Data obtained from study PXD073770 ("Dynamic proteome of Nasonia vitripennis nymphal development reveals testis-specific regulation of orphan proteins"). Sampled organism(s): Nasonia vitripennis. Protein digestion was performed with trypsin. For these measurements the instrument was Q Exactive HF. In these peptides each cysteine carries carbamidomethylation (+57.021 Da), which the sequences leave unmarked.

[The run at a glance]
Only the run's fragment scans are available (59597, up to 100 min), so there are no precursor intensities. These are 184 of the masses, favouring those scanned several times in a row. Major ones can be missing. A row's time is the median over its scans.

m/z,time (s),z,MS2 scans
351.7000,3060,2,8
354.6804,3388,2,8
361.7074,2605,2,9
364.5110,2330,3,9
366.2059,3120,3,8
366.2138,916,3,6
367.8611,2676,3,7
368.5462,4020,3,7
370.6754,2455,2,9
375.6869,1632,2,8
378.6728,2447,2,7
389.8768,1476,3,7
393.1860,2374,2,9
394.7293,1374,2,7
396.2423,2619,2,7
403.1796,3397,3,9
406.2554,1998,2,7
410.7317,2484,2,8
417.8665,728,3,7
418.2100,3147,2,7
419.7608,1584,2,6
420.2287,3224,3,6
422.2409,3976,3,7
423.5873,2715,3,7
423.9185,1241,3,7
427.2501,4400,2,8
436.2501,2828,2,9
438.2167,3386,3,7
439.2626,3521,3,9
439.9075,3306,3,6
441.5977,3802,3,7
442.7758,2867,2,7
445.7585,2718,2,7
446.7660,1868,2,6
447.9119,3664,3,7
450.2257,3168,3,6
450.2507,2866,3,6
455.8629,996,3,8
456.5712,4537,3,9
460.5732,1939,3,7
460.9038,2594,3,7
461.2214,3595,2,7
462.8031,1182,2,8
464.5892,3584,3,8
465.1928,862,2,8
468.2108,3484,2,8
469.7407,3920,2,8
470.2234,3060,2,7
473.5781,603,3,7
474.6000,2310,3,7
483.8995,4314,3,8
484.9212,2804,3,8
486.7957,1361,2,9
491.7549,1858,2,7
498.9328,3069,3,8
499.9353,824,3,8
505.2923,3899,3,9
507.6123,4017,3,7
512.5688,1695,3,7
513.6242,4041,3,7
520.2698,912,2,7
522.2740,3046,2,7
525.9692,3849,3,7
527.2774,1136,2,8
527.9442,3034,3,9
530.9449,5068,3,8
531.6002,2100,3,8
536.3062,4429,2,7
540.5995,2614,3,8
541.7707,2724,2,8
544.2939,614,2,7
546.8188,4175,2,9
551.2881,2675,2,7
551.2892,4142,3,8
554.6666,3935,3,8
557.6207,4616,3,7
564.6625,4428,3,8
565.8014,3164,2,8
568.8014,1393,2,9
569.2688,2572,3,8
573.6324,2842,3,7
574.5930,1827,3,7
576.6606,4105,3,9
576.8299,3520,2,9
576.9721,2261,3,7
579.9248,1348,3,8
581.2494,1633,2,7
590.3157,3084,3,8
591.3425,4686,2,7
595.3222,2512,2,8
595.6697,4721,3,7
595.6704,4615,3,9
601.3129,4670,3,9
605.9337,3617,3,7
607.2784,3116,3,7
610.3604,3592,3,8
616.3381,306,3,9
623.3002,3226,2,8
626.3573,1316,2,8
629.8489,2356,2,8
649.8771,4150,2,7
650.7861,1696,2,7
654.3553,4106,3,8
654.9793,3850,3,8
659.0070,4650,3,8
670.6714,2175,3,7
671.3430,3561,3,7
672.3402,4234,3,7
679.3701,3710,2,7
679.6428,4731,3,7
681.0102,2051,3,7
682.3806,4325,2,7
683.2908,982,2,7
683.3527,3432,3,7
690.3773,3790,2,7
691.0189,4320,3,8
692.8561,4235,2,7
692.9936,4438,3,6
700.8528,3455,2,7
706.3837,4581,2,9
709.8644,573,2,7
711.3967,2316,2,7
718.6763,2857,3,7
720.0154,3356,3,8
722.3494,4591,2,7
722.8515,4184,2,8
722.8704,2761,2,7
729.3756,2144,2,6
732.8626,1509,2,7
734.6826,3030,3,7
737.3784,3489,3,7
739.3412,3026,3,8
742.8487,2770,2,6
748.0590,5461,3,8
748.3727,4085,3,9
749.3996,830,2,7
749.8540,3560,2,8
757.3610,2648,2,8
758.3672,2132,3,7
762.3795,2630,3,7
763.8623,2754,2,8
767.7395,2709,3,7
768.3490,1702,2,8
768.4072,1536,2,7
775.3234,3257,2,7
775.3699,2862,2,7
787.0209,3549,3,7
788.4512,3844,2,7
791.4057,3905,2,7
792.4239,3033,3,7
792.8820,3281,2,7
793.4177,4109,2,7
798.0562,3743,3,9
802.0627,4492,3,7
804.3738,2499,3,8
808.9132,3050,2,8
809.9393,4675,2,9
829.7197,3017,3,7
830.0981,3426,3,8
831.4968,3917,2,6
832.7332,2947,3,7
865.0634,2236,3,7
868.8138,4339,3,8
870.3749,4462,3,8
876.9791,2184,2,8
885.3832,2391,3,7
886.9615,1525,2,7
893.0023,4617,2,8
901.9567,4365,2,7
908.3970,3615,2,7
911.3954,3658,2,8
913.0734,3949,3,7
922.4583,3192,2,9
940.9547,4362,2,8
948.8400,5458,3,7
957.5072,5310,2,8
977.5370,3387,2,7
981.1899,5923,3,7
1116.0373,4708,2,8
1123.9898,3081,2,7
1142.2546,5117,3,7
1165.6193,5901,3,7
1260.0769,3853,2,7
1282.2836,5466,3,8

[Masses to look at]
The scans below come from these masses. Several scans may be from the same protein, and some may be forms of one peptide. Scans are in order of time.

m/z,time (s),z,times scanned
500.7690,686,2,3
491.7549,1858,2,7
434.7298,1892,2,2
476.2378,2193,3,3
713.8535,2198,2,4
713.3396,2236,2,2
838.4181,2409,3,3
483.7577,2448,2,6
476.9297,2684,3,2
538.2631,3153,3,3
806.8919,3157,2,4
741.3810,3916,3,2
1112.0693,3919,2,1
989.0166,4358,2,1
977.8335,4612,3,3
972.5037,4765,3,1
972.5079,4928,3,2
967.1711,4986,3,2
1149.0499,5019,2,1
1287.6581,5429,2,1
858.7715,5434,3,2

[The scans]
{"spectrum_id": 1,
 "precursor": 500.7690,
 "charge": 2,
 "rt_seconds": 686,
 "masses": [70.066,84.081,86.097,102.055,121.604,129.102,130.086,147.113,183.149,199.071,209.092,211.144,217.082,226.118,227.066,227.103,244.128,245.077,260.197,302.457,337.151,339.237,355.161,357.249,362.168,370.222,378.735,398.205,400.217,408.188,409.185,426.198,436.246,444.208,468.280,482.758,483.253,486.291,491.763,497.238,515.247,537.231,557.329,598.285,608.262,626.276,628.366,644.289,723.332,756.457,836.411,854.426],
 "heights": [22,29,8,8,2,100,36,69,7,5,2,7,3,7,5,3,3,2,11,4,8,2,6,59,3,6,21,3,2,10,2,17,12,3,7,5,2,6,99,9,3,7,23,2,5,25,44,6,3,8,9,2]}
Possible peptides:
1. EDKAAEPLK, probability 99%
Source protein: Serpin domain-containing protein (A0A7M7H1M7)
Interpreted peaks:
147.11	y1
260.20	y2
357.25	y3
486.29	y4
557.33	y5
628.37	y6
756.46	y7
378.74	y7++
436.25	y8++
245.08	b2
444.21	b4
515.25	b5
644.29	b6
854.43	b8
129.10	y1-H2O
130.09	y1-NH3
339.24	y3-H2O
468.28	y4-H2O
370.22	y7-NH3++
227.07	b2-H2O
355.16	b3-H2O
426.20	b4-H2O
497.24	b5-H2O
626.28	b6-H2O
723.33	b7-H2O
362.17	b7-H2O++
836.41	b8-H2O
102.06	a1
217.08	a2
491.76	p-H2O++
183.15	internal-PL-CO
209.09	internal-EP-H2O
211.14	internal-PL
227.10	internal-EP
244.13	internal-DK
400.22	internal-KAAE
70.07	P immonium
84.08	K-NH3 immonium
86.10	L/I immonium

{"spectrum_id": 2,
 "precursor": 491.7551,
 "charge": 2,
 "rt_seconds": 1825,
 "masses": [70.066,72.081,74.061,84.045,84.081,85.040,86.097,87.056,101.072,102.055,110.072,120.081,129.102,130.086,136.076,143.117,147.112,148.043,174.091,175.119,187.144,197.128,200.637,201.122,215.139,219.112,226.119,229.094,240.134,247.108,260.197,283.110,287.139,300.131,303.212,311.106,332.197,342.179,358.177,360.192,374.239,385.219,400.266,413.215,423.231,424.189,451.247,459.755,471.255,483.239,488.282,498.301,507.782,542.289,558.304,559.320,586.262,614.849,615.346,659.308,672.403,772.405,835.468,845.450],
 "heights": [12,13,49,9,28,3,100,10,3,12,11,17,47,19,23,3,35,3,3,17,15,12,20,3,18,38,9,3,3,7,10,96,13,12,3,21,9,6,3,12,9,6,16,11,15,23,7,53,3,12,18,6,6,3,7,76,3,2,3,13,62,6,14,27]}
Possible peptides:
1. M[Oxidation]YLANNLK, probability 99%
Source protein: Serpin domain-containing protein (A0A7M7H1M7)
Interpreted peaks:
147.11	y1
260.20	y2
374.24	y3
488.28	y4
559.32	y5
672.40	y6
835.47	y7
311.11	b2
424.19	b3
129.10	y1-H2O
130.09	y1-NH3
471.26	y4-NH3
542.29	y5-NH3
247.11	b2-CH4SO
360.19	b3-CH4SO
283.11	a2
459.76	p-CH4SO++
483.24	p-NH3++
229.09	internal-NN
300.13	internal-ANN
342.18	internal-NNL
413.22	internal-LANN
84.08	K-NH3 immonium
86.10	L/I immonium
87.06	N immonium
136.08	Y immonium

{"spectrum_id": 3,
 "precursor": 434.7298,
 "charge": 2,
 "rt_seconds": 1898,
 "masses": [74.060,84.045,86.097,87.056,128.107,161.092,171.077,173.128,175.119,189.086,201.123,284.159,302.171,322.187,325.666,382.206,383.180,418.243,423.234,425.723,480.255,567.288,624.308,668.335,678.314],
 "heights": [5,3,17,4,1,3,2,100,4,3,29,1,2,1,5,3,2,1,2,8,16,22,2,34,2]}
Possible peptides:
1. SLTSGTFR, probability 99%
Source protein: Serpin domain-containing protein (A0A7M7H1M7)
Interpreted peaks:
175.12	y1
322.19	y2
423.23	y3
480.26	y4
567.29	y5
668.34	y6
201.12	b2
302.17	b3
325.67	y6-H2O++
382.21	y7-H2O++
284.16	b3-H2O
173.13	a2
425.72	p-H2O++
161.09	internal-TS-CO
171.08	internal-TS-H2O
189.09	internal-TS
74.06	T immonium
86.10	L/I immonium

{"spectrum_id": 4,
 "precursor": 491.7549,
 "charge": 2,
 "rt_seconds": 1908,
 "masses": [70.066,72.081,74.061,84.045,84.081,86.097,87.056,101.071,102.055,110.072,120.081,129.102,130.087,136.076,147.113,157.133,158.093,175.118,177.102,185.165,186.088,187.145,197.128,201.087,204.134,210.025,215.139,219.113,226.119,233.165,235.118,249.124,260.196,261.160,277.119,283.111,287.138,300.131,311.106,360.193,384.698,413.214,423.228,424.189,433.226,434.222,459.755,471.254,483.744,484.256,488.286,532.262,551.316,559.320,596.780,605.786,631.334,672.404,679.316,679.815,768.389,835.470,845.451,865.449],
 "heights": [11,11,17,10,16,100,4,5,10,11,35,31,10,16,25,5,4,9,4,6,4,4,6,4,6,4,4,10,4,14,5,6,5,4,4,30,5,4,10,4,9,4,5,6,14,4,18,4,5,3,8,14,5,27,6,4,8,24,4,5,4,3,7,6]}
Same precursor as scan 2. Shared peaks include scan 2's b2, b3, y1, y2, y4, y5, y6 and y7.
Possible peptides:
1. M[Oxidation]YLANNLK, probability 99%
Source protein: Serpin domain-containing protein (A0A7M7H1M7)
Interpreted peaks:
147.11	y1
260.20	y2
488.29	y4
559.32	y5
672.40	y6
835.47	y7
311.11	b2
424.19	b3
129.10	y1-H2O
130.09	y1-NH3
471.25	y4-NH3
360.19	b3-CH4SO
283.11	a2
459.76	p-CH4SO++
300.13	internal-ANN
413.21	internal-LANN
84.08	K-NH3 immonium
86.10	L/I immonium
87.06	N immonium
136.08	Y immonium

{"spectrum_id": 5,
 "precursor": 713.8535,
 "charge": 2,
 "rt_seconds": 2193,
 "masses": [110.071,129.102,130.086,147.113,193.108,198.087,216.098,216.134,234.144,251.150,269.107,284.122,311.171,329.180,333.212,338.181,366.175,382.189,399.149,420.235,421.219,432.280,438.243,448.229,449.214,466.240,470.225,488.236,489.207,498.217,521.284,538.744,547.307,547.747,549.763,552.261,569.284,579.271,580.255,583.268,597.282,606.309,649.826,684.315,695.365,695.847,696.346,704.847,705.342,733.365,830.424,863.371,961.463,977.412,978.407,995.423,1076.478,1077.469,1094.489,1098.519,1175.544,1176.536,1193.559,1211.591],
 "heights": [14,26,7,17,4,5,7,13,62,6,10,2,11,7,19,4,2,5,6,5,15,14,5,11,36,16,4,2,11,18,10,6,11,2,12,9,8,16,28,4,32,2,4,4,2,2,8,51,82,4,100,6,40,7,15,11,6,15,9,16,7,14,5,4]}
Possible peptides:
1. QSLHMPADDVVSK, probability 99%
Source protein: Serpin domain-containing protein (A0A7M7H1M7)
Interpreted peaks:
147.11	y1
234.14	y2
333.21	y3
432.28	y4
547.31	y5
733.37	y7
830.42	y8
961.46	y9
1098.52	y10
549.76	y10++
1211.59	y11
606.31	y11++
649.83	y12++
216.10	b2
329.18	b3
466.24	b4
597.28	b5
995.42	b9
498.22	b9++
1094.49	b10
547.75	b10++
1193.56	b11
129.10	y1-H2O
130.09	y1-NH3
216.13	y2-H2O
198.09	b2-H2O
311.17	b3-H2O
448.23	b4-H2O
449.21	b4-NH3
579.27	b5-H2O
580.26	b5-NH3
863.37	b8-NH3
977.41	b9-H2O
978.41	b9-NH3
489.21	b9-H2O++
1076.48	b10-H2O
1077.47	b10-NH3
538.74	b10-H2O++
1175.54	b11-H2O
1176.54	b11-NH3
438.24	a4
569.28	a5
704.85	p-H2O++
705.34	p-NH3++
251.15	internal-LH
269.11	internal-HM
284.12	internal-PAD
338.18	internal-SLH
382.19	internal-LHM
399.15	internal-PADD
110.07	H immonium

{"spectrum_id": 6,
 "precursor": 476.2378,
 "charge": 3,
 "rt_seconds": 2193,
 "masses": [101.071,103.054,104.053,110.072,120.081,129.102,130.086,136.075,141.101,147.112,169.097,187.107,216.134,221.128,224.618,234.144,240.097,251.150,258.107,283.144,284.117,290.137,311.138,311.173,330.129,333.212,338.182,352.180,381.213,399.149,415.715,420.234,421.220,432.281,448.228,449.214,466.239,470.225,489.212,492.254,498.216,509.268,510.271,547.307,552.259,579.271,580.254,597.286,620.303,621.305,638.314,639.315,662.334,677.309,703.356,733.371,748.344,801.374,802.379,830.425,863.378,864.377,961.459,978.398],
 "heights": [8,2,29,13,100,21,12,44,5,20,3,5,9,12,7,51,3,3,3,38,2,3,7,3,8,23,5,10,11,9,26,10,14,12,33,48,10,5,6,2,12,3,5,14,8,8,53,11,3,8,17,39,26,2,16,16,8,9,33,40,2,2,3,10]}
The same neutral mass as scan 5, in a different charge state and at about the same time. Recurring here: scan 5's y1, y2, y3, y4, y5, y7, y8 and y9.
Possible peptides:
1. QSLHMPADDVVSK, probability 99%
Source protein: Serpin domain-containing protein (A0A7M7H1M7)
Interpreted peaks:
147.11	y1
234.14	y2
333.21	y3
432.28	y4
547.31	y5
662.33	y6
733.37	y7
830.43	y8
415.72	y8++
961.46	y9
466.24	b4
498.22	b9++
129.10	y1-H2O
130.09	y1-NH3
216.13	y2-H2O
311.17	b3-H2O
448.23	b4-H2O
449.21	b4-NH3
224.62	b4-H2O++
579.27	b5-H2O
580.25	b5-NH3
290.14	b5-H2O++
677.31	b6-NH3
748.34	b7-NH3
978.40	b9-NH3
489.21	b9-H2O++
101.07	a1
141.10	internal-PA-CO
169.10	internal-PA
187.11	internal-VS
251.15	internal-LH
330.13	internal-DDV
338.18	internal-SLH
399.15	internal-PADD
597.29	internal-PADDVV
104.05	M immonium
110.07	H immonium
Likely also present: FYEQFSK (2+, m/z 474.73): b2 311.14, y3 381.21, y4 509.27, y5 638.31, y6 801.37

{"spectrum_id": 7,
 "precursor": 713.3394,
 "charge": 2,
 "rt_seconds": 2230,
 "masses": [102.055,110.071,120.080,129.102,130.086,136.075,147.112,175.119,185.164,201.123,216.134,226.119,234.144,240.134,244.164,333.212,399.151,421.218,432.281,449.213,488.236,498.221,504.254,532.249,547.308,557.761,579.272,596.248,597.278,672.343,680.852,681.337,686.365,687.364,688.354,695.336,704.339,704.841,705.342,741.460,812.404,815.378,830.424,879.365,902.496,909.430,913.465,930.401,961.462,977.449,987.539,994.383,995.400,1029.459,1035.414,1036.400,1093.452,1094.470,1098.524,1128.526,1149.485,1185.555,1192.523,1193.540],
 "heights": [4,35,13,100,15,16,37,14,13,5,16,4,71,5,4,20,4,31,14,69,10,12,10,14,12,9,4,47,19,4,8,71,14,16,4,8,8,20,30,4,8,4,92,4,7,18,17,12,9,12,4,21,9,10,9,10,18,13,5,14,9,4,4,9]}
Relative to scan 6, this peptide measures about 1.03 Da lighter. Recurring here: scan 6's y1, y2, y3, y4, y5 and y8.
Possible peptides:
1. [Gln->pyro-Glu]-QSLHM[Oxidation]PADDVVSK, probability 99%
Source protein: Serpin domain-containing protein (A0A7M7H1M7)
Interpreted peaks:
147.11	y1
234.14	y2
333.21	y3
432.28	y4
547.31	y5
830.42	y8
977.45	y9
557.76	y10++
449.21	b4
596.25	b5
879.37	b8
994.38	b9
1093.45	b10
1192.52	b11
129.10	y1-H2O
130.09	y1-NH3
216.13	y2-H2O
913.47	y9-CH4SO
532.25	b5-CH4SO
1029.46	b10-CH4SO
1128.53	b11-CH4SO
421.22	a4
681.34	p-CH4SO++
201.12	internal-SL
399.15	internal-PADD
498.22	internal-PADDV
110.07	H immonium

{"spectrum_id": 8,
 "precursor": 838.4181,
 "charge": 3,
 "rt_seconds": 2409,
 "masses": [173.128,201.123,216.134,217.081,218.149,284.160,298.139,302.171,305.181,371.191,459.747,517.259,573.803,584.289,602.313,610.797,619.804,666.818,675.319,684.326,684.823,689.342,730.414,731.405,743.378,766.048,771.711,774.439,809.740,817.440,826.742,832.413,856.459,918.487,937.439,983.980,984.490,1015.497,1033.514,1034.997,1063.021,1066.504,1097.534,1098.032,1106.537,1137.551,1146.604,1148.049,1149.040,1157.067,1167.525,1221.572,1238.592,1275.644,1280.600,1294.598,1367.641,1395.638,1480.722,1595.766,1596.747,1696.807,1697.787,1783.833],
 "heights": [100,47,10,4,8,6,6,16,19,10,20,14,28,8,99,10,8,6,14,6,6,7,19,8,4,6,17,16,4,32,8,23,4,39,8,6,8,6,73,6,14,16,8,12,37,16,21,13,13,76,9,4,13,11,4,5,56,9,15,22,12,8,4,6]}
Possible peptides:
1. SLTSGTFRSEATEIDTSKPAESAK, probability 99%
Source protein: Serpin domain-containing protein (A0A7M7H1M7)
Interpreted peaks:
218.15	y2
305.18	y3
602.31	y6
730.41	y7
817.44	y8
918.49	y9
459.75	y9++
1033.51	y10
517.26	y10++
1146.60	y11
573.80	y11++
1275.64	y12
983.98	y18++
1063.02	y20++
1106.54	y21++
1157.07	y22++
771.71	y22+++
201.12	b2
302.17	b3
1066.50	b10
1137.55	b11
1238.59	b12
619.80	b12++
1367.64	b13
684.33	b13++
1480.72	b14
1595.77	b15
1696.81	b16
1783.83	b17
1015.50	y10-H2O
1097.53	y21-H2O++
1098.03	y21-NH3++
1148.05	y22-H2O++
284.16	b3-H2O
371.19	b4-H2O
1221.57	b12-NH3
610.80	b12-H2O++
675.32	b13-H2O++
173.13	a2
216.13	internal-SK
217.08	internal-SE
298.14	internal-PAE
684.82	b13++ isotope
984.49	y18++ isotope

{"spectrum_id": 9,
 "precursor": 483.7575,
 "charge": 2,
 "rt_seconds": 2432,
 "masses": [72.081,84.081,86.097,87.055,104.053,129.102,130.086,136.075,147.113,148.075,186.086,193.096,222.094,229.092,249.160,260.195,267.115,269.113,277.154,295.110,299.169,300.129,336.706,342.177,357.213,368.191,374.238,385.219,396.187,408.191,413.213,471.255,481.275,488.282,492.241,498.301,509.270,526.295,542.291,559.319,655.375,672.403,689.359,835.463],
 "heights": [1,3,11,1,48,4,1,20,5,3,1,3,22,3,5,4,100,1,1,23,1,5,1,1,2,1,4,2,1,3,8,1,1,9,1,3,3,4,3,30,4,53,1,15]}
Compared with scan 4, the neutral mass is about 15.99 Da lighter. Recurring here: scan 4's y1, y2, y4, y5, y6 and y7. Shifted by that mass: scan 4's b2 to 295.11, b3 to 408.19.
Possible peptides:
1. MYLANNLK, probability 99%
Source protein: Serpin domain-containing protein (A0A7M7H1M7)
Interpreted peaks:
147.11	y1
260.20	y2
374.24	y3
488.28	y4
559.32	y5
672.40	y6
336.71	y6++
835.46	y7
295.11	b2
408.19	b3
129.10	y1-H2O
130.09	y1-NH3
357.21	y3-NH3
471.26	y4-NH3
542.29	y5-NH3
655.38	y6-NH3
267.12	a2
186.09	internal-AN
229.09	internal-NN
249.16	internal-YL-CO
277.15	internal-YL
299.17	internal-LAN
300.13	internal-ANN
342.18	internal-NNL
413.21	internal-LANN
84.08	K-NH3 immonium
86.10	L/I immonium
87.06	N immonium
104.05	M immonium
136.08	Y immonium

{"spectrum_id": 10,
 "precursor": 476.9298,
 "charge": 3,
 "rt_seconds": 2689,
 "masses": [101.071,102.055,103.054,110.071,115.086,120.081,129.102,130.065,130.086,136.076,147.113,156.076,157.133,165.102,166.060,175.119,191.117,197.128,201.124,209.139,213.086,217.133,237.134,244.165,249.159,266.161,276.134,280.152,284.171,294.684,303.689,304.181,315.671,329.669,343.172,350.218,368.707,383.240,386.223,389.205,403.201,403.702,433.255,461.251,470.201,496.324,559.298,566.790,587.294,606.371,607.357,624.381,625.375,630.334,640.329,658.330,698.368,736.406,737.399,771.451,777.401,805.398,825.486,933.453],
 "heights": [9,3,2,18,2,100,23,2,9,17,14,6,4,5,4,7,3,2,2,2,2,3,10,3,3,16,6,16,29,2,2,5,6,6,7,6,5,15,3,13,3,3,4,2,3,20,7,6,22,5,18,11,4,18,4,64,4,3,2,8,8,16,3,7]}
Possible peptides:
1. ADRPFAFQIVHK, probability 99%
Source protein: a variant or close relative of Serpin domain-containing protein (A0A7M7H1M7)
Interpreted peaks:
147.11	y1
284.17	y2
383.24	y3
496.32	y4
624.38	y5
771.45	y6
343.17	b3
587.29	b5
658.33	b6
329.67	b6++
805.40	b7
403.20	b7++
933.45	b8
129.10	y1-H2O
130.09	y1-NH3
266.16	y2-H2O
607.36	y5-NH3
304.18	y5-NH3++
559.30	a5
630.33	a6
777.40	a7
209.14	internal-VH-CO
237.13	internal-VH
276.13	internal-FQ
350.22	internal-IVH
101.07	Q immonium
110.07	H immonium
120.08	F immonium

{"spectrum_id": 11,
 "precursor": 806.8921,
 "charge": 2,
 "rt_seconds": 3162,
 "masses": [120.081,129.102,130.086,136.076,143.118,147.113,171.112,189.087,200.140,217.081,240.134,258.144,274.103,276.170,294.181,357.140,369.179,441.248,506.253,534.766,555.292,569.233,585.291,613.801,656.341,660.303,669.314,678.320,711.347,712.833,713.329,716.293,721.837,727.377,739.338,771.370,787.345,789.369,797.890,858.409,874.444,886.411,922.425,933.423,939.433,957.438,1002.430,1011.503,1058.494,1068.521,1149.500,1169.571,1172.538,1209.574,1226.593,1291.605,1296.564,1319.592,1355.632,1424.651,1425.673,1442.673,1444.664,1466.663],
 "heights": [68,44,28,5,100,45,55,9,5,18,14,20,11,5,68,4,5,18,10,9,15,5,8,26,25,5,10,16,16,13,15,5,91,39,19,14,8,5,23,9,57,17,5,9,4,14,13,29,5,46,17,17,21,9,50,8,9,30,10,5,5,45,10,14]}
Possible peptides:
1. AVSEGTGHFATNFFK, probability 99%
Source protein: Serpin domain-containing protein (A0A7M7H1M7)
Interpreted peaks:
147.11	y1
294.18	y2
441.25	y3
555.29	y4
656.34	y5
727.38	y6
874.44	y7
1011.50	y8
506.25	y8++
1068.52	y9
534.77	y9++
1169.57	y10
585.29	y10++
1226.59	y11
613.80	y11++
1355.63	y12
678.32	y12++
1442.67	y13
721.84	y13++
771.37	y14++
171.11	b2
258.14	b3
739.34	b8
886.41	b9
957.44	b10
1058.49	b11
1172.54	b12
1319.59	b13
660.30	b13++
1466.66	b14
129.10	y1-H2O
130.09	y1-NH3
276.17	y2-H2O
1209.57	y11-NH3
669.31	y12-H2O++
1424.65	y13-H2O
712.83	y13-H2O++
713.33	y13-NH3++
240.13	b3-H2O
369.18	b4-H2O
939.43	b10-H2O
143.12	a2
858.41	a9
1291.61	a13
797.89	p-H2O++
189.09	internal-SE-CO
217.08	internal-SE
274.10	internal-SEG
120.08	F immonium

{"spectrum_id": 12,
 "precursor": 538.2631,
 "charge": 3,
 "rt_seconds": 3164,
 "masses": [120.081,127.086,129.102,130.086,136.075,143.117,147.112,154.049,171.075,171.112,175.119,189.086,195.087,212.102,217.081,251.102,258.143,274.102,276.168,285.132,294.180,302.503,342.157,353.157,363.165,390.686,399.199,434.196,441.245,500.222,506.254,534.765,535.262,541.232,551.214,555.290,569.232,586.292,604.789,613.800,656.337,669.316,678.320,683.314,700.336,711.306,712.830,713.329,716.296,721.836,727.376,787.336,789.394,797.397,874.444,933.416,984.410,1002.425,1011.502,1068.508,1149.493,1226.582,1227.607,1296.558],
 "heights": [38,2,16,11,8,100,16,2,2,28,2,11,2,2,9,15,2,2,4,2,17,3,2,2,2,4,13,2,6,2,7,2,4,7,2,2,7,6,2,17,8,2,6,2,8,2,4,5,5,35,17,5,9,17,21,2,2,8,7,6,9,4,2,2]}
The same neutral mass as scan 11, at another charge and at about the same time. Recurring here: scan 11's y7, y8, y8++, y9++, y11, y11++, y12++ and y13++.
Possible peptides:
1. AVSEGTGHFATNFFK, probability 99%
Source protein: Serpin domain-containing protein (A0A7M7H1M7)
Interpreted peaks:
147.11	y1
294.18	y2
441.25	y3
555.29	y4
656.34	y5
727.38	y6
874.44	y7
1011.50	y8
506.25	y8++
534.77	y9++
1226.58	y11
613.80	y11++
678.32	y12++
721.84	y13++
171.11	b2
258.14	b3
129.10	y1-H2O
130.09	y1-NH3
276.17	y2-H2O
604.79	y11-H2O++
669.32	y12-H2O++
712.83	y13-H2O++
713.33	y13-NH3++
143.12	a2
189.09	internal-SE-CO
195.09	internal-GH
217.08	internal-SE
274.10	internal-SEG
285.13	internal-HF
342.16	internal-GHF
353.16	internal-GTGH
363.17	internal-TNF
120.08	F immonium

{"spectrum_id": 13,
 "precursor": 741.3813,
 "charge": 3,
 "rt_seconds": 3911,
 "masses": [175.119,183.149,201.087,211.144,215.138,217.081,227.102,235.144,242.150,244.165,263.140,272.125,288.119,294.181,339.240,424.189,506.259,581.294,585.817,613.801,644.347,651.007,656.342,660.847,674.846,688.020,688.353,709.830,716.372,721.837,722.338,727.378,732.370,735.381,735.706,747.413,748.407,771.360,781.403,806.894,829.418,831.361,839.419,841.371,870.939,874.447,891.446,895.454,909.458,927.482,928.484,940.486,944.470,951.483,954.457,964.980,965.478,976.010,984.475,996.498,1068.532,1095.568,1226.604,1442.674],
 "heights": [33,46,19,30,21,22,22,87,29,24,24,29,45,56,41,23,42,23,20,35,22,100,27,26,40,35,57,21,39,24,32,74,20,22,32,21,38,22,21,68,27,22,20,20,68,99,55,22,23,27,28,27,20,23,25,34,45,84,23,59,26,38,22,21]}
Compared with scan 11, the neutral mass is about 609.35 Da heavier. The peaks in common include that scan's y6, y7, y8++, y9, y11, y11++, y13 and y13++. Shifted by that mass, divided by the ion's charge: scan 11's b13++ to 964.98 (b19++ here).
Possible peptides:
1. AAEPLKAVSEGTGHFATNFFK, probability 99%
Source protein: Serpin domain-containing protein (A0A7M7H1M7)
Interpreted peaks:
294.18	y2
656.34	y5
727.38	y6
874.45	y7
506.26	y8++
1068.53	y9
1226.60	y11
613.80	y11++
1442.67	y13
721.84	y13++
806.89	y15++
870.94	y16++
927.48	y17++
976.01	y18++
651.01	y18+++
272.13	b3
674.85	b14++
891.45	b18++
964.98	b19++
735.38	p-H2O+++
735.71	p-NH3+++
288.12	internal-EGT
339.24	internal-PLK
722.34	y13++ isotope
965.48	b19++ isotope

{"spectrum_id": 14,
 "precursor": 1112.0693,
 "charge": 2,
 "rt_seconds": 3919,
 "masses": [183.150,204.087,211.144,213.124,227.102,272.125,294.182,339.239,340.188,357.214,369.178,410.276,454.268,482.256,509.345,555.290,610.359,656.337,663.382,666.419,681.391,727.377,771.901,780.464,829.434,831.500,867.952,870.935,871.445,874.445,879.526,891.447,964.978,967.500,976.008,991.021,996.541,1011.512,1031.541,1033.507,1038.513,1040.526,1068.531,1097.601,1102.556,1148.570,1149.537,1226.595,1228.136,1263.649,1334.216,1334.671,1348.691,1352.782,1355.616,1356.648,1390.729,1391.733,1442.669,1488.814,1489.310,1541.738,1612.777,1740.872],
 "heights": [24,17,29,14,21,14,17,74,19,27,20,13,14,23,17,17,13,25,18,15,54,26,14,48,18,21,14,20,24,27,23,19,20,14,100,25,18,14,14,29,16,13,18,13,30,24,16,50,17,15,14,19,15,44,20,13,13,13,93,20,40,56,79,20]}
Possible peptides:
1. AAEPLKAVSEGTGHFATNFFK with an M+1 precursor, probability 99%
Source protein: Serpin domain-containing protein (A0A7M7H1M7)
Interpreted peaks:
294.18	y2
555.29	y4
656.34	y5
727.38	y6
874.45	y7
1011.51	y8
1068.53	y9
1226.60	y11
1355.62	y12
1442.67	y13
1541.74	y14
1612.78	y15
1740.87	y16
870.94	y16++
976.01	y18++
1040.53	y19++
272.13	b3
369.18	b4
482.26	b5
610.36	b6
681.39	b7
780.46	b8
996.54	b10
1348.69	b14
891.45	b18++
964.98	b19++
1038.51	b20++
967.50	y18-NH3++
1031.54	y19-H2O++
663.38	b7-H2O
454.27	a5
1102.56	p-H2O++
183.15	internal-PL-CO
211.14	internal-PL
227.10	internal-EP
339.24	internal-PLK
340.19	internal-EPL
410.28	internal-PLKA
509.35	internal-PLKAV

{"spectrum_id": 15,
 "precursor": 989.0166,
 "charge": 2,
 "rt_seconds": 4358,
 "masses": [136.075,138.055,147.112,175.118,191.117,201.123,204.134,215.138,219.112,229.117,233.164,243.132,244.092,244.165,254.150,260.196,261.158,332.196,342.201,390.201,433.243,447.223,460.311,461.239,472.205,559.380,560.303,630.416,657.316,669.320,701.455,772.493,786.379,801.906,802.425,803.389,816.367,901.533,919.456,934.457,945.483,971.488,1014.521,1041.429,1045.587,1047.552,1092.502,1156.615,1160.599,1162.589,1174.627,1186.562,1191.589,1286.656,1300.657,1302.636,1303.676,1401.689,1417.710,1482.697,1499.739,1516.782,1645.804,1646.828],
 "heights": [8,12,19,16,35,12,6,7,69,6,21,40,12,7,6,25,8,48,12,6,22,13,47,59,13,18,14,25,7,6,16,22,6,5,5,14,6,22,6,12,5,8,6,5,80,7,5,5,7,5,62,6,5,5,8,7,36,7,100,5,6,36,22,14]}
Possible peptides:
1. AFIEVNEEGSEAAAVTVIK, probability 99%
Source protein: a variant or close relative of Serpin domain-containing protein (A0A7M7H1M7)
Interpreted peaks:
147.11	y1
260.20	y2
460.31	y4
559.38	y5
630.42	y6
701.46	y7
772.49	y8
901.53	y9
1045.59	y11
1174.63	y12
1303.68	y13
1417.71	y14
1516.78	y15
219.11	b2
332.20	b3
461.24	b4
560.30	b5
803.39	b7
1156.62	y12-H2O
657.32	b6-NH3
191.12	a2
433.24	a4
201.12	internal-VT
215.14	internal-IE-CO
229.12	internal-EV
233.16	internal-FI-CO
243.13	internal-IE
244.09	internal-NE
261.16	internal-FI
342.20	internal-IEV
390.20	internal-FIE
472.21	internal-EVNE

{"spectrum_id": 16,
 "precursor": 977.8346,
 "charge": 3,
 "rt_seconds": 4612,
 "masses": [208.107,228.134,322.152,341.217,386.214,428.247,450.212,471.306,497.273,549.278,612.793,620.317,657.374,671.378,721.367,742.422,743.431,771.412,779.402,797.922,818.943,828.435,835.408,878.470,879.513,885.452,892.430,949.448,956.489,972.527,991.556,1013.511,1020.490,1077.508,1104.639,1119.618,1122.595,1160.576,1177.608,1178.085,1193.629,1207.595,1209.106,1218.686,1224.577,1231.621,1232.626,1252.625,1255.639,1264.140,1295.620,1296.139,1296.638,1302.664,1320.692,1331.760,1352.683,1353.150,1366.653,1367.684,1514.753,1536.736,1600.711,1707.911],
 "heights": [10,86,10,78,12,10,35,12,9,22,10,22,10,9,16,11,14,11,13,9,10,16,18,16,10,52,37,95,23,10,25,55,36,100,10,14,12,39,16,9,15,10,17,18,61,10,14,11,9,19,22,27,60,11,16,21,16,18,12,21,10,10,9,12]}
Possible peptides:
1. NLISSPLSAHVVLSM[Oxidation]AAFGAGGNTAVQM[Oxidation]R, probability 99%
Source protein: Serpin domain-containing protein (A0A7M7H1M7)
Interpreted peaks:
322.15	y2
450.21	y3
549.28	y4
620.32	y5
721.37	y6
835.41	y7
892.43	y8
949.45	y9
1020.49	y10
1077.51	y11
1224.58	y12
612.79	y12++
1295.62	y13
1366.65	y14
1600.71	y16
1160.58	y23++
1209.11	y24++
1252.63	y25++
1296.14	y26++
1352.68	y27++
228.13	b2
341.22	b3
428.25	b4
1119.62	b11
1218.69	b12
1331.76	b13
818.94	b16++
1707.91	b17
956.49	b19++
386.21	y3-CH4SO
771.41	y7-CH4SO
828.44	y8-CH4SO
885.45	y9-CH4SO
1013.51	y11-CH4SO
1231.62	y13-CH4SO
1264.14	y26-CH4SO++
497.27	b5-H2O
657.37	b13-H2O++
1232.63	b26-H2O++
1296.64	y26++ isotope

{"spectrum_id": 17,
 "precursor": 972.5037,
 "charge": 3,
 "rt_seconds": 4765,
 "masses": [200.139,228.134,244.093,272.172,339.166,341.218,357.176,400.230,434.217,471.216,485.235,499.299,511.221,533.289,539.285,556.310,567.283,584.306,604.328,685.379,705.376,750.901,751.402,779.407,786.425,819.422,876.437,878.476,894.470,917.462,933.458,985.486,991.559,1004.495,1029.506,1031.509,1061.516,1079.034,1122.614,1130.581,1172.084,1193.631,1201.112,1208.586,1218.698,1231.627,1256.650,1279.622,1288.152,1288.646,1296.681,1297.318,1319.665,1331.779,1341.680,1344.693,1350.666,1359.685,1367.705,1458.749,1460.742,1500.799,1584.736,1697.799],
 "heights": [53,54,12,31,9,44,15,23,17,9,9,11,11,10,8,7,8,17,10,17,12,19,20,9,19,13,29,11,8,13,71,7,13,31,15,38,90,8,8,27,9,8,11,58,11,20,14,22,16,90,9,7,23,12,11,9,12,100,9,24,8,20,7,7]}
Against scan 16, this peptide measures about 15.99 Da lighter. The peaks in common include scan 16's b2, b3, b12 and b13. Shifted by that mass: scan 16's y3 to 434.22, y4 to 533.29, y5 to 604.33, y6 to 705.38, y7 to 819.42.
Possible peptides:
1. NLISSPLSAHVVLSM[Oxidation]AAFGAGGNTAVQMR, probability 99%
Source protein: Serpin domain-containing protein (A0A7M7H1M7)
Interpreted peaks:
434.22	y3
533.29	y4
604.33	y5
705.38	y6
819.42	y7
876.44	y8
933.46	y9
1004.50	y10
1061.52	y11
1208.59	y12
1279.62	y13
1350.67	y14
1584.74	y16
1697.80	y17
1201.11	y24++
1288.15	y26++
1344.69	y27++
228.13	b2
341.22	b3
1218.70	b12
1331.78	b13
1296.68	b27-H2O++
200.14	a2

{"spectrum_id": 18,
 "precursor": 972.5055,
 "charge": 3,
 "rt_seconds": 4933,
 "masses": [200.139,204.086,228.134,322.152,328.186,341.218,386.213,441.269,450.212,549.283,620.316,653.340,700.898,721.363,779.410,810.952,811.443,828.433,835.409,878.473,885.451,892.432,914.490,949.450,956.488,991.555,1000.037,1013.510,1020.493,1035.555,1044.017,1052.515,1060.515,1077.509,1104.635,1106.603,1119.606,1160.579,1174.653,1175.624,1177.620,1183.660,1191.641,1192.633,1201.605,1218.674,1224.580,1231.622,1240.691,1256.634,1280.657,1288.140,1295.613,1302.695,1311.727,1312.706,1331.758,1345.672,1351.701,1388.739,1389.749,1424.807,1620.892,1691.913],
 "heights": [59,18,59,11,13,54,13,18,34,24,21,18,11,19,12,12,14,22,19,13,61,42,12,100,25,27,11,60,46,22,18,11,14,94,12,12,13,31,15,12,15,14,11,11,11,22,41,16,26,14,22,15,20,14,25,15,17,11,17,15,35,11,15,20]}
Same precursor as scan 17, but 3 min later. A modification may sit on another residue here, which would move the fragments between the two sites. Shared peaks include that scan's b2, b3, b12, b13 and y26++.
Possible peptides:
1. NLISSPLSAHVVLSMAAFGAGGNTAVQM[Oxidation]R, probability 99%
Source protein: Serpin domain-containing protein (A0A7M7H1M7)
Interpreted peaks:
322.15	y2
450.21	y3
549.28	y4
620.32	y5
721.36	y6
835.41	y7
892.43	y8
949.45	y9
1020.49	y10
1077.51	y11
1224.58	y12
1295.61	y13
1052.52	y21++
1288.14	y26++
228.13	b2
341.22	b3
1119.61	b11
1218.67	b12
1331.76	b13
1620.89	b16
810.95	b16++
1691.91	b17
386.21	y3-CH4SO
828.43	y8-CH4SO
885.45	y9-CH4SO
956.49	y10-CH4SO
1013.51	y11-CH4SO
1160.58	y12-CH4SO
1231.62	y13-CH4SO
1044.02	y21-NH3++
700.90	b14-H2O++
200.14	a2

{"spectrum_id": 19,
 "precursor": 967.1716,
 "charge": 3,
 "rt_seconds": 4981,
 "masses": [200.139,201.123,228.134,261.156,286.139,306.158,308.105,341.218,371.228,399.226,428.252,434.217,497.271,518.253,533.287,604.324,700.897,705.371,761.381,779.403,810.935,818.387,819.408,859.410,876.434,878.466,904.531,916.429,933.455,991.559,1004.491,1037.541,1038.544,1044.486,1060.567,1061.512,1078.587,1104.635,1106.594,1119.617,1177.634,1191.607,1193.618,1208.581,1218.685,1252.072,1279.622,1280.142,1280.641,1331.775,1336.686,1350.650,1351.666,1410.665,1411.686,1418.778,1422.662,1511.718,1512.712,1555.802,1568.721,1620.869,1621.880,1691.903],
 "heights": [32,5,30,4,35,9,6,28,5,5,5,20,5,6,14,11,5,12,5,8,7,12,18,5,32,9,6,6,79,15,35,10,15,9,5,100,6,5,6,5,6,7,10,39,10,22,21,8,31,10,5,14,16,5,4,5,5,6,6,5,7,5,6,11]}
Compared with scan 17, the neutral mass is about 16.00 Da lighter. Recurring here: scan 17's y7, y8, y9, y10, y11, y12, y13 and y14. Moved by the same mass, divided by the ion's charge: scan 17's y16 to 1568.72, y26++ to 1280.14, y27++ to 1336.69.
Possible peptides:
1. NLISSPLSAHVVLSMAAFGAGGNTAVQMR, probability 99%
Source protein: Serpin domain-containing protein (A0A7M7H1M7)
Interpreted peaks:
306.16	y2
434.22	y3
533.29	y4
604.32	y5
705.37	y6
819.41	y7
876.43	y8
933.46	y9
1004.49	y10
1061.51	y11
1208.58	y12
1279.62	y13
1350.65	y14
1568.72	y16
1280.14	y26++
1336.69	y27++
228.13	b2
341.22	b3
428.25	b4
1119.62	b11
1218.69	b12
1331.78	b13
1418.78	b14
1620.87	b16
810.94	b16++
1691.90	b17
859.41	y8-NH3
916.43	y9-NH3
1044.49	y11-NH3
497.27	b5-H2O
700.90	b14-H2O++
200.14	a2
201.12	internal-IS
1621.88	b16 isotope

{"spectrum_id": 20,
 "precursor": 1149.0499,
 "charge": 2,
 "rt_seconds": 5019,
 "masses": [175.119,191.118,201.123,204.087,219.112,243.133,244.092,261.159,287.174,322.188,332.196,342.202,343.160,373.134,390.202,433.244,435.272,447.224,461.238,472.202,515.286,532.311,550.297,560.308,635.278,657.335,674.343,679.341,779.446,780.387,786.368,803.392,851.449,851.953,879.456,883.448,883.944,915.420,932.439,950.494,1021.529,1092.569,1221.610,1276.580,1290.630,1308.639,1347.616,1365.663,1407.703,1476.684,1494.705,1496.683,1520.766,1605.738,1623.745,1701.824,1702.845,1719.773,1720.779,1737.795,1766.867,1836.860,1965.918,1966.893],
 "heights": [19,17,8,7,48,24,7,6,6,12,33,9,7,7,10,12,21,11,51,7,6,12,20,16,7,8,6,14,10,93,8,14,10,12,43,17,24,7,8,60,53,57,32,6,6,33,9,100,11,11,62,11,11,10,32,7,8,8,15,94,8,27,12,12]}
Possible peptides:
1. AFIEVNEEGSEAAAVTEDIFR, probability 99%
Source protein: a variant or close relative of Serpin domain-containing protein (A0A7M7H1M7)
Interpreted peaks:
175.12	y1
322.19	y2
435.27	y3
550.30	y4
679.34	y5
780.39	y6
879.46	y7
950.49	y8
1021.53	y9
1092.57	y10
1221.61	y11
1308.64	y12
1365.66	y13
1494.71	y14
1623.75	y15
1737.80	y16
1836.86	y17
1965.92	y18
219.11	b2
332.20	b3
461.24	b4
560.31	b5
803.39	b7
932.44	b8
1347.62	b13
1290.63	y12-H2O
1476.68	y14-H2O
1605.74	y15-H2O
1719.77	y16-H2O
1720.78	y16-NH3
786.37	b7-NH3
191.12	a2
433.24	a4
532.31	a5
201.12	internal-VT
243.13	internal-IE
244.09	internal-NE
261.16	internal-FI
342.20	internal-IEV
343.16	internal-EVN
373.13	internal-NEE
390.20	internal-FIE
472.20	internal-EVNE

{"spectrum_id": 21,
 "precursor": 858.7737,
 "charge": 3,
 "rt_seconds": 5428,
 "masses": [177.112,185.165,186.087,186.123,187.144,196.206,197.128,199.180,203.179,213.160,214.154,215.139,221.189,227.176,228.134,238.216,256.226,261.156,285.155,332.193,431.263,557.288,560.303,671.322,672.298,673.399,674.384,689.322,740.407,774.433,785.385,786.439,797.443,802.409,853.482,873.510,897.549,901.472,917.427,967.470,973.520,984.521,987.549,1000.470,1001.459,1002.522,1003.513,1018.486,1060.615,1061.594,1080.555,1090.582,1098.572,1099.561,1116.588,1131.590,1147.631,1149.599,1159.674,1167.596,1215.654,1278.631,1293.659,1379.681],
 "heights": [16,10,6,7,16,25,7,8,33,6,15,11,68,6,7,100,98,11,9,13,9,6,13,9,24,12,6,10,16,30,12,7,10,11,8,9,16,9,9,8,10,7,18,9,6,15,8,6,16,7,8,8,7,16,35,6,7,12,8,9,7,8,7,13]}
Possible peptides:
1. QGFENLIDTLNNVENVTLEVANK, probability 99%
Source protein: Serpin domain-containing protein (A0A7M7H1M7)
Interpreted peaks:
261.16	y2
332.19	y3
431.26	y4
560.30	y5
673.40	y6
774.43	y7
873.51	y8
987.55	y9
1116.59	y10
1215.65	y11
186.09	b2
689.32	b6
802.41	b7
917.43	b8
1018.49	b9
1098.57	y10-H2O
1099.56	y10-NH3
671.32	b6-H2O
672.30	b6-NH3
785.39	b7-NH3
1000.47	b9-H2O
1001.46	b9-NH3
285.16	internal-VAN
Likely also present: QIGEEIGKEIVTEFTDLFEHLK (3+, m/z 859.11): y7 901.47, y8 1002.52, y9 1149.60, y10 1278.63, y11 1379.68

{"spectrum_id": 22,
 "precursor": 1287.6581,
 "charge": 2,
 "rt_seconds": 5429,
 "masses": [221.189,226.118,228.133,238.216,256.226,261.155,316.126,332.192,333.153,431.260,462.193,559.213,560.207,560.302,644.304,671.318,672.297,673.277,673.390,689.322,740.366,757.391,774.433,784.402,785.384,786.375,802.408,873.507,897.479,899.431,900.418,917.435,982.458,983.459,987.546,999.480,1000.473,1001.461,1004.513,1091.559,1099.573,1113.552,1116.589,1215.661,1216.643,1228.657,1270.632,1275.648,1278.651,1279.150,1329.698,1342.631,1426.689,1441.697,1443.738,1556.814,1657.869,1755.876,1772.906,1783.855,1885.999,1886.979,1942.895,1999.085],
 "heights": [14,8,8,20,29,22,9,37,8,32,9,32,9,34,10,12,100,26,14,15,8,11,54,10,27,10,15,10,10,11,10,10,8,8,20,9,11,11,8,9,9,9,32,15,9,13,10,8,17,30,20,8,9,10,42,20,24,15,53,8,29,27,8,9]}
The same neutral mass as scan 21, at another charge and at about the same time. Recurring here: that scan's y4, y5, y6, y7, y8, y9, y10 and y11.
Possible peptides:
1. QGFENLIDTLNNVENVTLEVANK, probability 99%
Source protein: Serpin domain-containing protein (A0A7M7H1M7)
Interpreted peaks:
261.16	y2
332.19	y3
431.26	y4
560.30	y5
673.39	y6
774.43	y7
873.51	y8
987.55	y9
1116.59	y10
1215.66	y11
1329.70	y12
1443.74	y13
1556.81	y14
1657.87	y15
1772.91	y16
1886.00	y17
1999.09	y18
333.15	b3
462.19	b4
689.32	b6
802.41	b7
917.44	b8
1099.57	y10-NH3
1755.88	y16-NH3
316.13	b3-NH3
559.21	b5-NH3
671.32	b6-H2O
672.30	b6-NH3
784.40	b7-H2O
785.38	b7-NH3
899.43	b8-H2O
900.42	b8-NH3
1000.47	b9-H2O
1001.46	b9-NH3
1113.55	b10-H2O
1342.63	b12-NH3
1441.70	b13-NH3
1783.86	b16-NH3
1278.65	p-H2O++
1279.15	p-NH3++
228.13	internal-NL

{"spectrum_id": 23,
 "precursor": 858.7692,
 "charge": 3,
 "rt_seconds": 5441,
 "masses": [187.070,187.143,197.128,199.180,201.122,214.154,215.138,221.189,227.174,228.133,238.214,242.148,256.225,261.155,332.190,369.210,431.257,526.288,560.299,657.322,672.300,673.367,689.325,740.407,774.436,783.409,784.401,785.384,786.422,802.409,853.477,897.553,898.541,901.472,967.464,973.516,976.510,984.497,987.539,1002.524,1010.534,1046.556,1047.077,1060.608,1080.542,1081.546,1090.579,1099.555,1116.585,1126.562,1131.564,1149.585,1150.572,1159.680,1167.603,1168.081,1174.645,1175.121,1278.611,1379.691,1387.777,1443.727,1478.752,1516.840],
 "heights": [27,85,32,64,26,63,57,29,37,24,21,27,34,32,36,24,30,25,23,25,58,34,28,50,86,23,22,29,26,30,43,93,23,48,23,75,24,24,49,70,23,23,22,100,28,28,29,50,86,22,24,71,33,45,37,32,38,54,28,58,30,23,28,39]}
The same precursor as scan 21 and at about the same time. Shared peaks include scan 21's b7, y2, y3, y4, y5, y7, y9 and y10.
Possible peptides:
1. QGFENLIDTLNNVENVTLEVANK, probability 90%
Source protein: Serpin domain-containing protein (A0A7M7H1M7)
Interpreted peaks:
261.16	y2
332.19	y3
431.26	y4
560.30	y5
774.44	y7
987.54	y9
1116.59	y10
1443.73	y13
689.33	b6
802.41	b7
1131.56	b10
1099.56	y10-NH3
672.30	b6-NH3
784.40	b7-H2O
785.38	b7-NH3
Likely also present: QIGEEIGKEIVTEFTDLFEHLK (3+, m/z 859.11): b2 242.15, y5 673.37, y7 901.47, b9 984.50, y8 1002.52, y9 1149.59, y12 1478.75

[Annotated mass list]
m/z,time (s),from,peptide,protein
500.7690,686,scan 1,EDKAAEPLK,Serpin domain-containing protein (A0A7M7H1M7)
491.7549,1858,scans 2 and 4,M[Oxidation]YLANNLK,Serpin domain-containing protein (A0A7M7H1M7)
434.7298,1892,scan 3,SLTSGTFR,Serpin domain-containing protein (A0A7M7H1M7)
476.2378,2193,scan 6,QSLHMPADDVVSK,Serpin domain-containing protein (A0A7M7H1M7)
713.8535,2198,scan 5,QSLHMPADDVVSK,Serpin domain-containing protein (A0A7M7H1M7)
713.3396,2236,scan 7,[Gln->pyro-Glu]-QSLHM[Oxidation]PADDVVSK,Serpin domain-containing protein (A0A7M7H1M7)
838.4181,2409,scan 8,SLTSGTFRSEATEIDTSKPAESAK,Serpin domain-containing protein (A0A7M7H1M7)
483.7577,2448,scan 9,MYLANNLK,Serpin domain-containing protein (A0A7M7H1M7)
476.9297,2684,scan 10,ADRPFAFQIVHK,a variant or close relative of Serpin domain-containing protein (A0A7M7H1M7)
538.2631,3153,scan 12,AVSEGTGHFATNFFK,Serpin domain-containing protein (A0A7M7H1M7)
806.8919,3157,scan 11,AVSEGTGHFATNFFK,Serpin domain-containing protein (A0A7M7H1M7)
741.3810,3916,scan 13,AAEPLKAVSEGTGHFATNFFK,Serpin domain-containing protein (A0A7M7H1M7)
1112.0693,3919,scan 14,AAEPLKAVSEGTGHFATNFFK with an M+1 precursor,Serpin domain-containing protein (A0A7M7H1M7)
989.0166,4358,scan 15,AFIEVNEEGSEAAAVTVIK,a variant or close relative of Serpin domain-containing protein (A0A7M7H1M7)
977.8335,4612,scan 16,NLISSPLSAHVVLSM[Oxidation]AAFGAGGNTAVQM[Oxidation]R,Serpin domain-containing protein (A0A7M7H1M7)
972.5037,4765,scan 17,NLISSPLSAHVVLSM[Oxidation]AAFGAGGNTAVQMR,Serpin domain-containing protein (A0A7M7H1M7)
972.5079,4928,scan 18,NLISSPLSAHVVLSMAAFGAGGNTAVQM[Oxidation]R,Serpin domain-containing protein (A0A7M7H1M7)
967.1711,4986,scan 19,NLISSPLSAHVVLSMAAFGAGGNTAVQMR,Serpin domain-containing protein (A0A7M7H1M7)
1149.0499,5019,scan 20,AFIEVNEEGSEAAAVTEDIFR,a variant or close relative of Serpin domain-containing protein (A0A7M7H1M7)
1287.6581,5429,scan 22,QGFENLIDTLNNVENVTLEVANK,Serpin domain-containing protein (A0A7M7H1M7)
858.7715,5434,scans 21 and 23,QGFENLIDTLNNVENVTLEVANK,Serpin domain-containing protein (A0A7M7H1M7)

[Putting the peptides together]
- Scans 1, 2, 3, 4, 5, 6, 7, 8, 9, 10, 11, 12, 13, 14, 15, 16, 17, 18, 19, 20, 21, 22 and 23: 12 peptides of Serpin domain-containing protein (A0A7M7H1M7) or of its close relatives.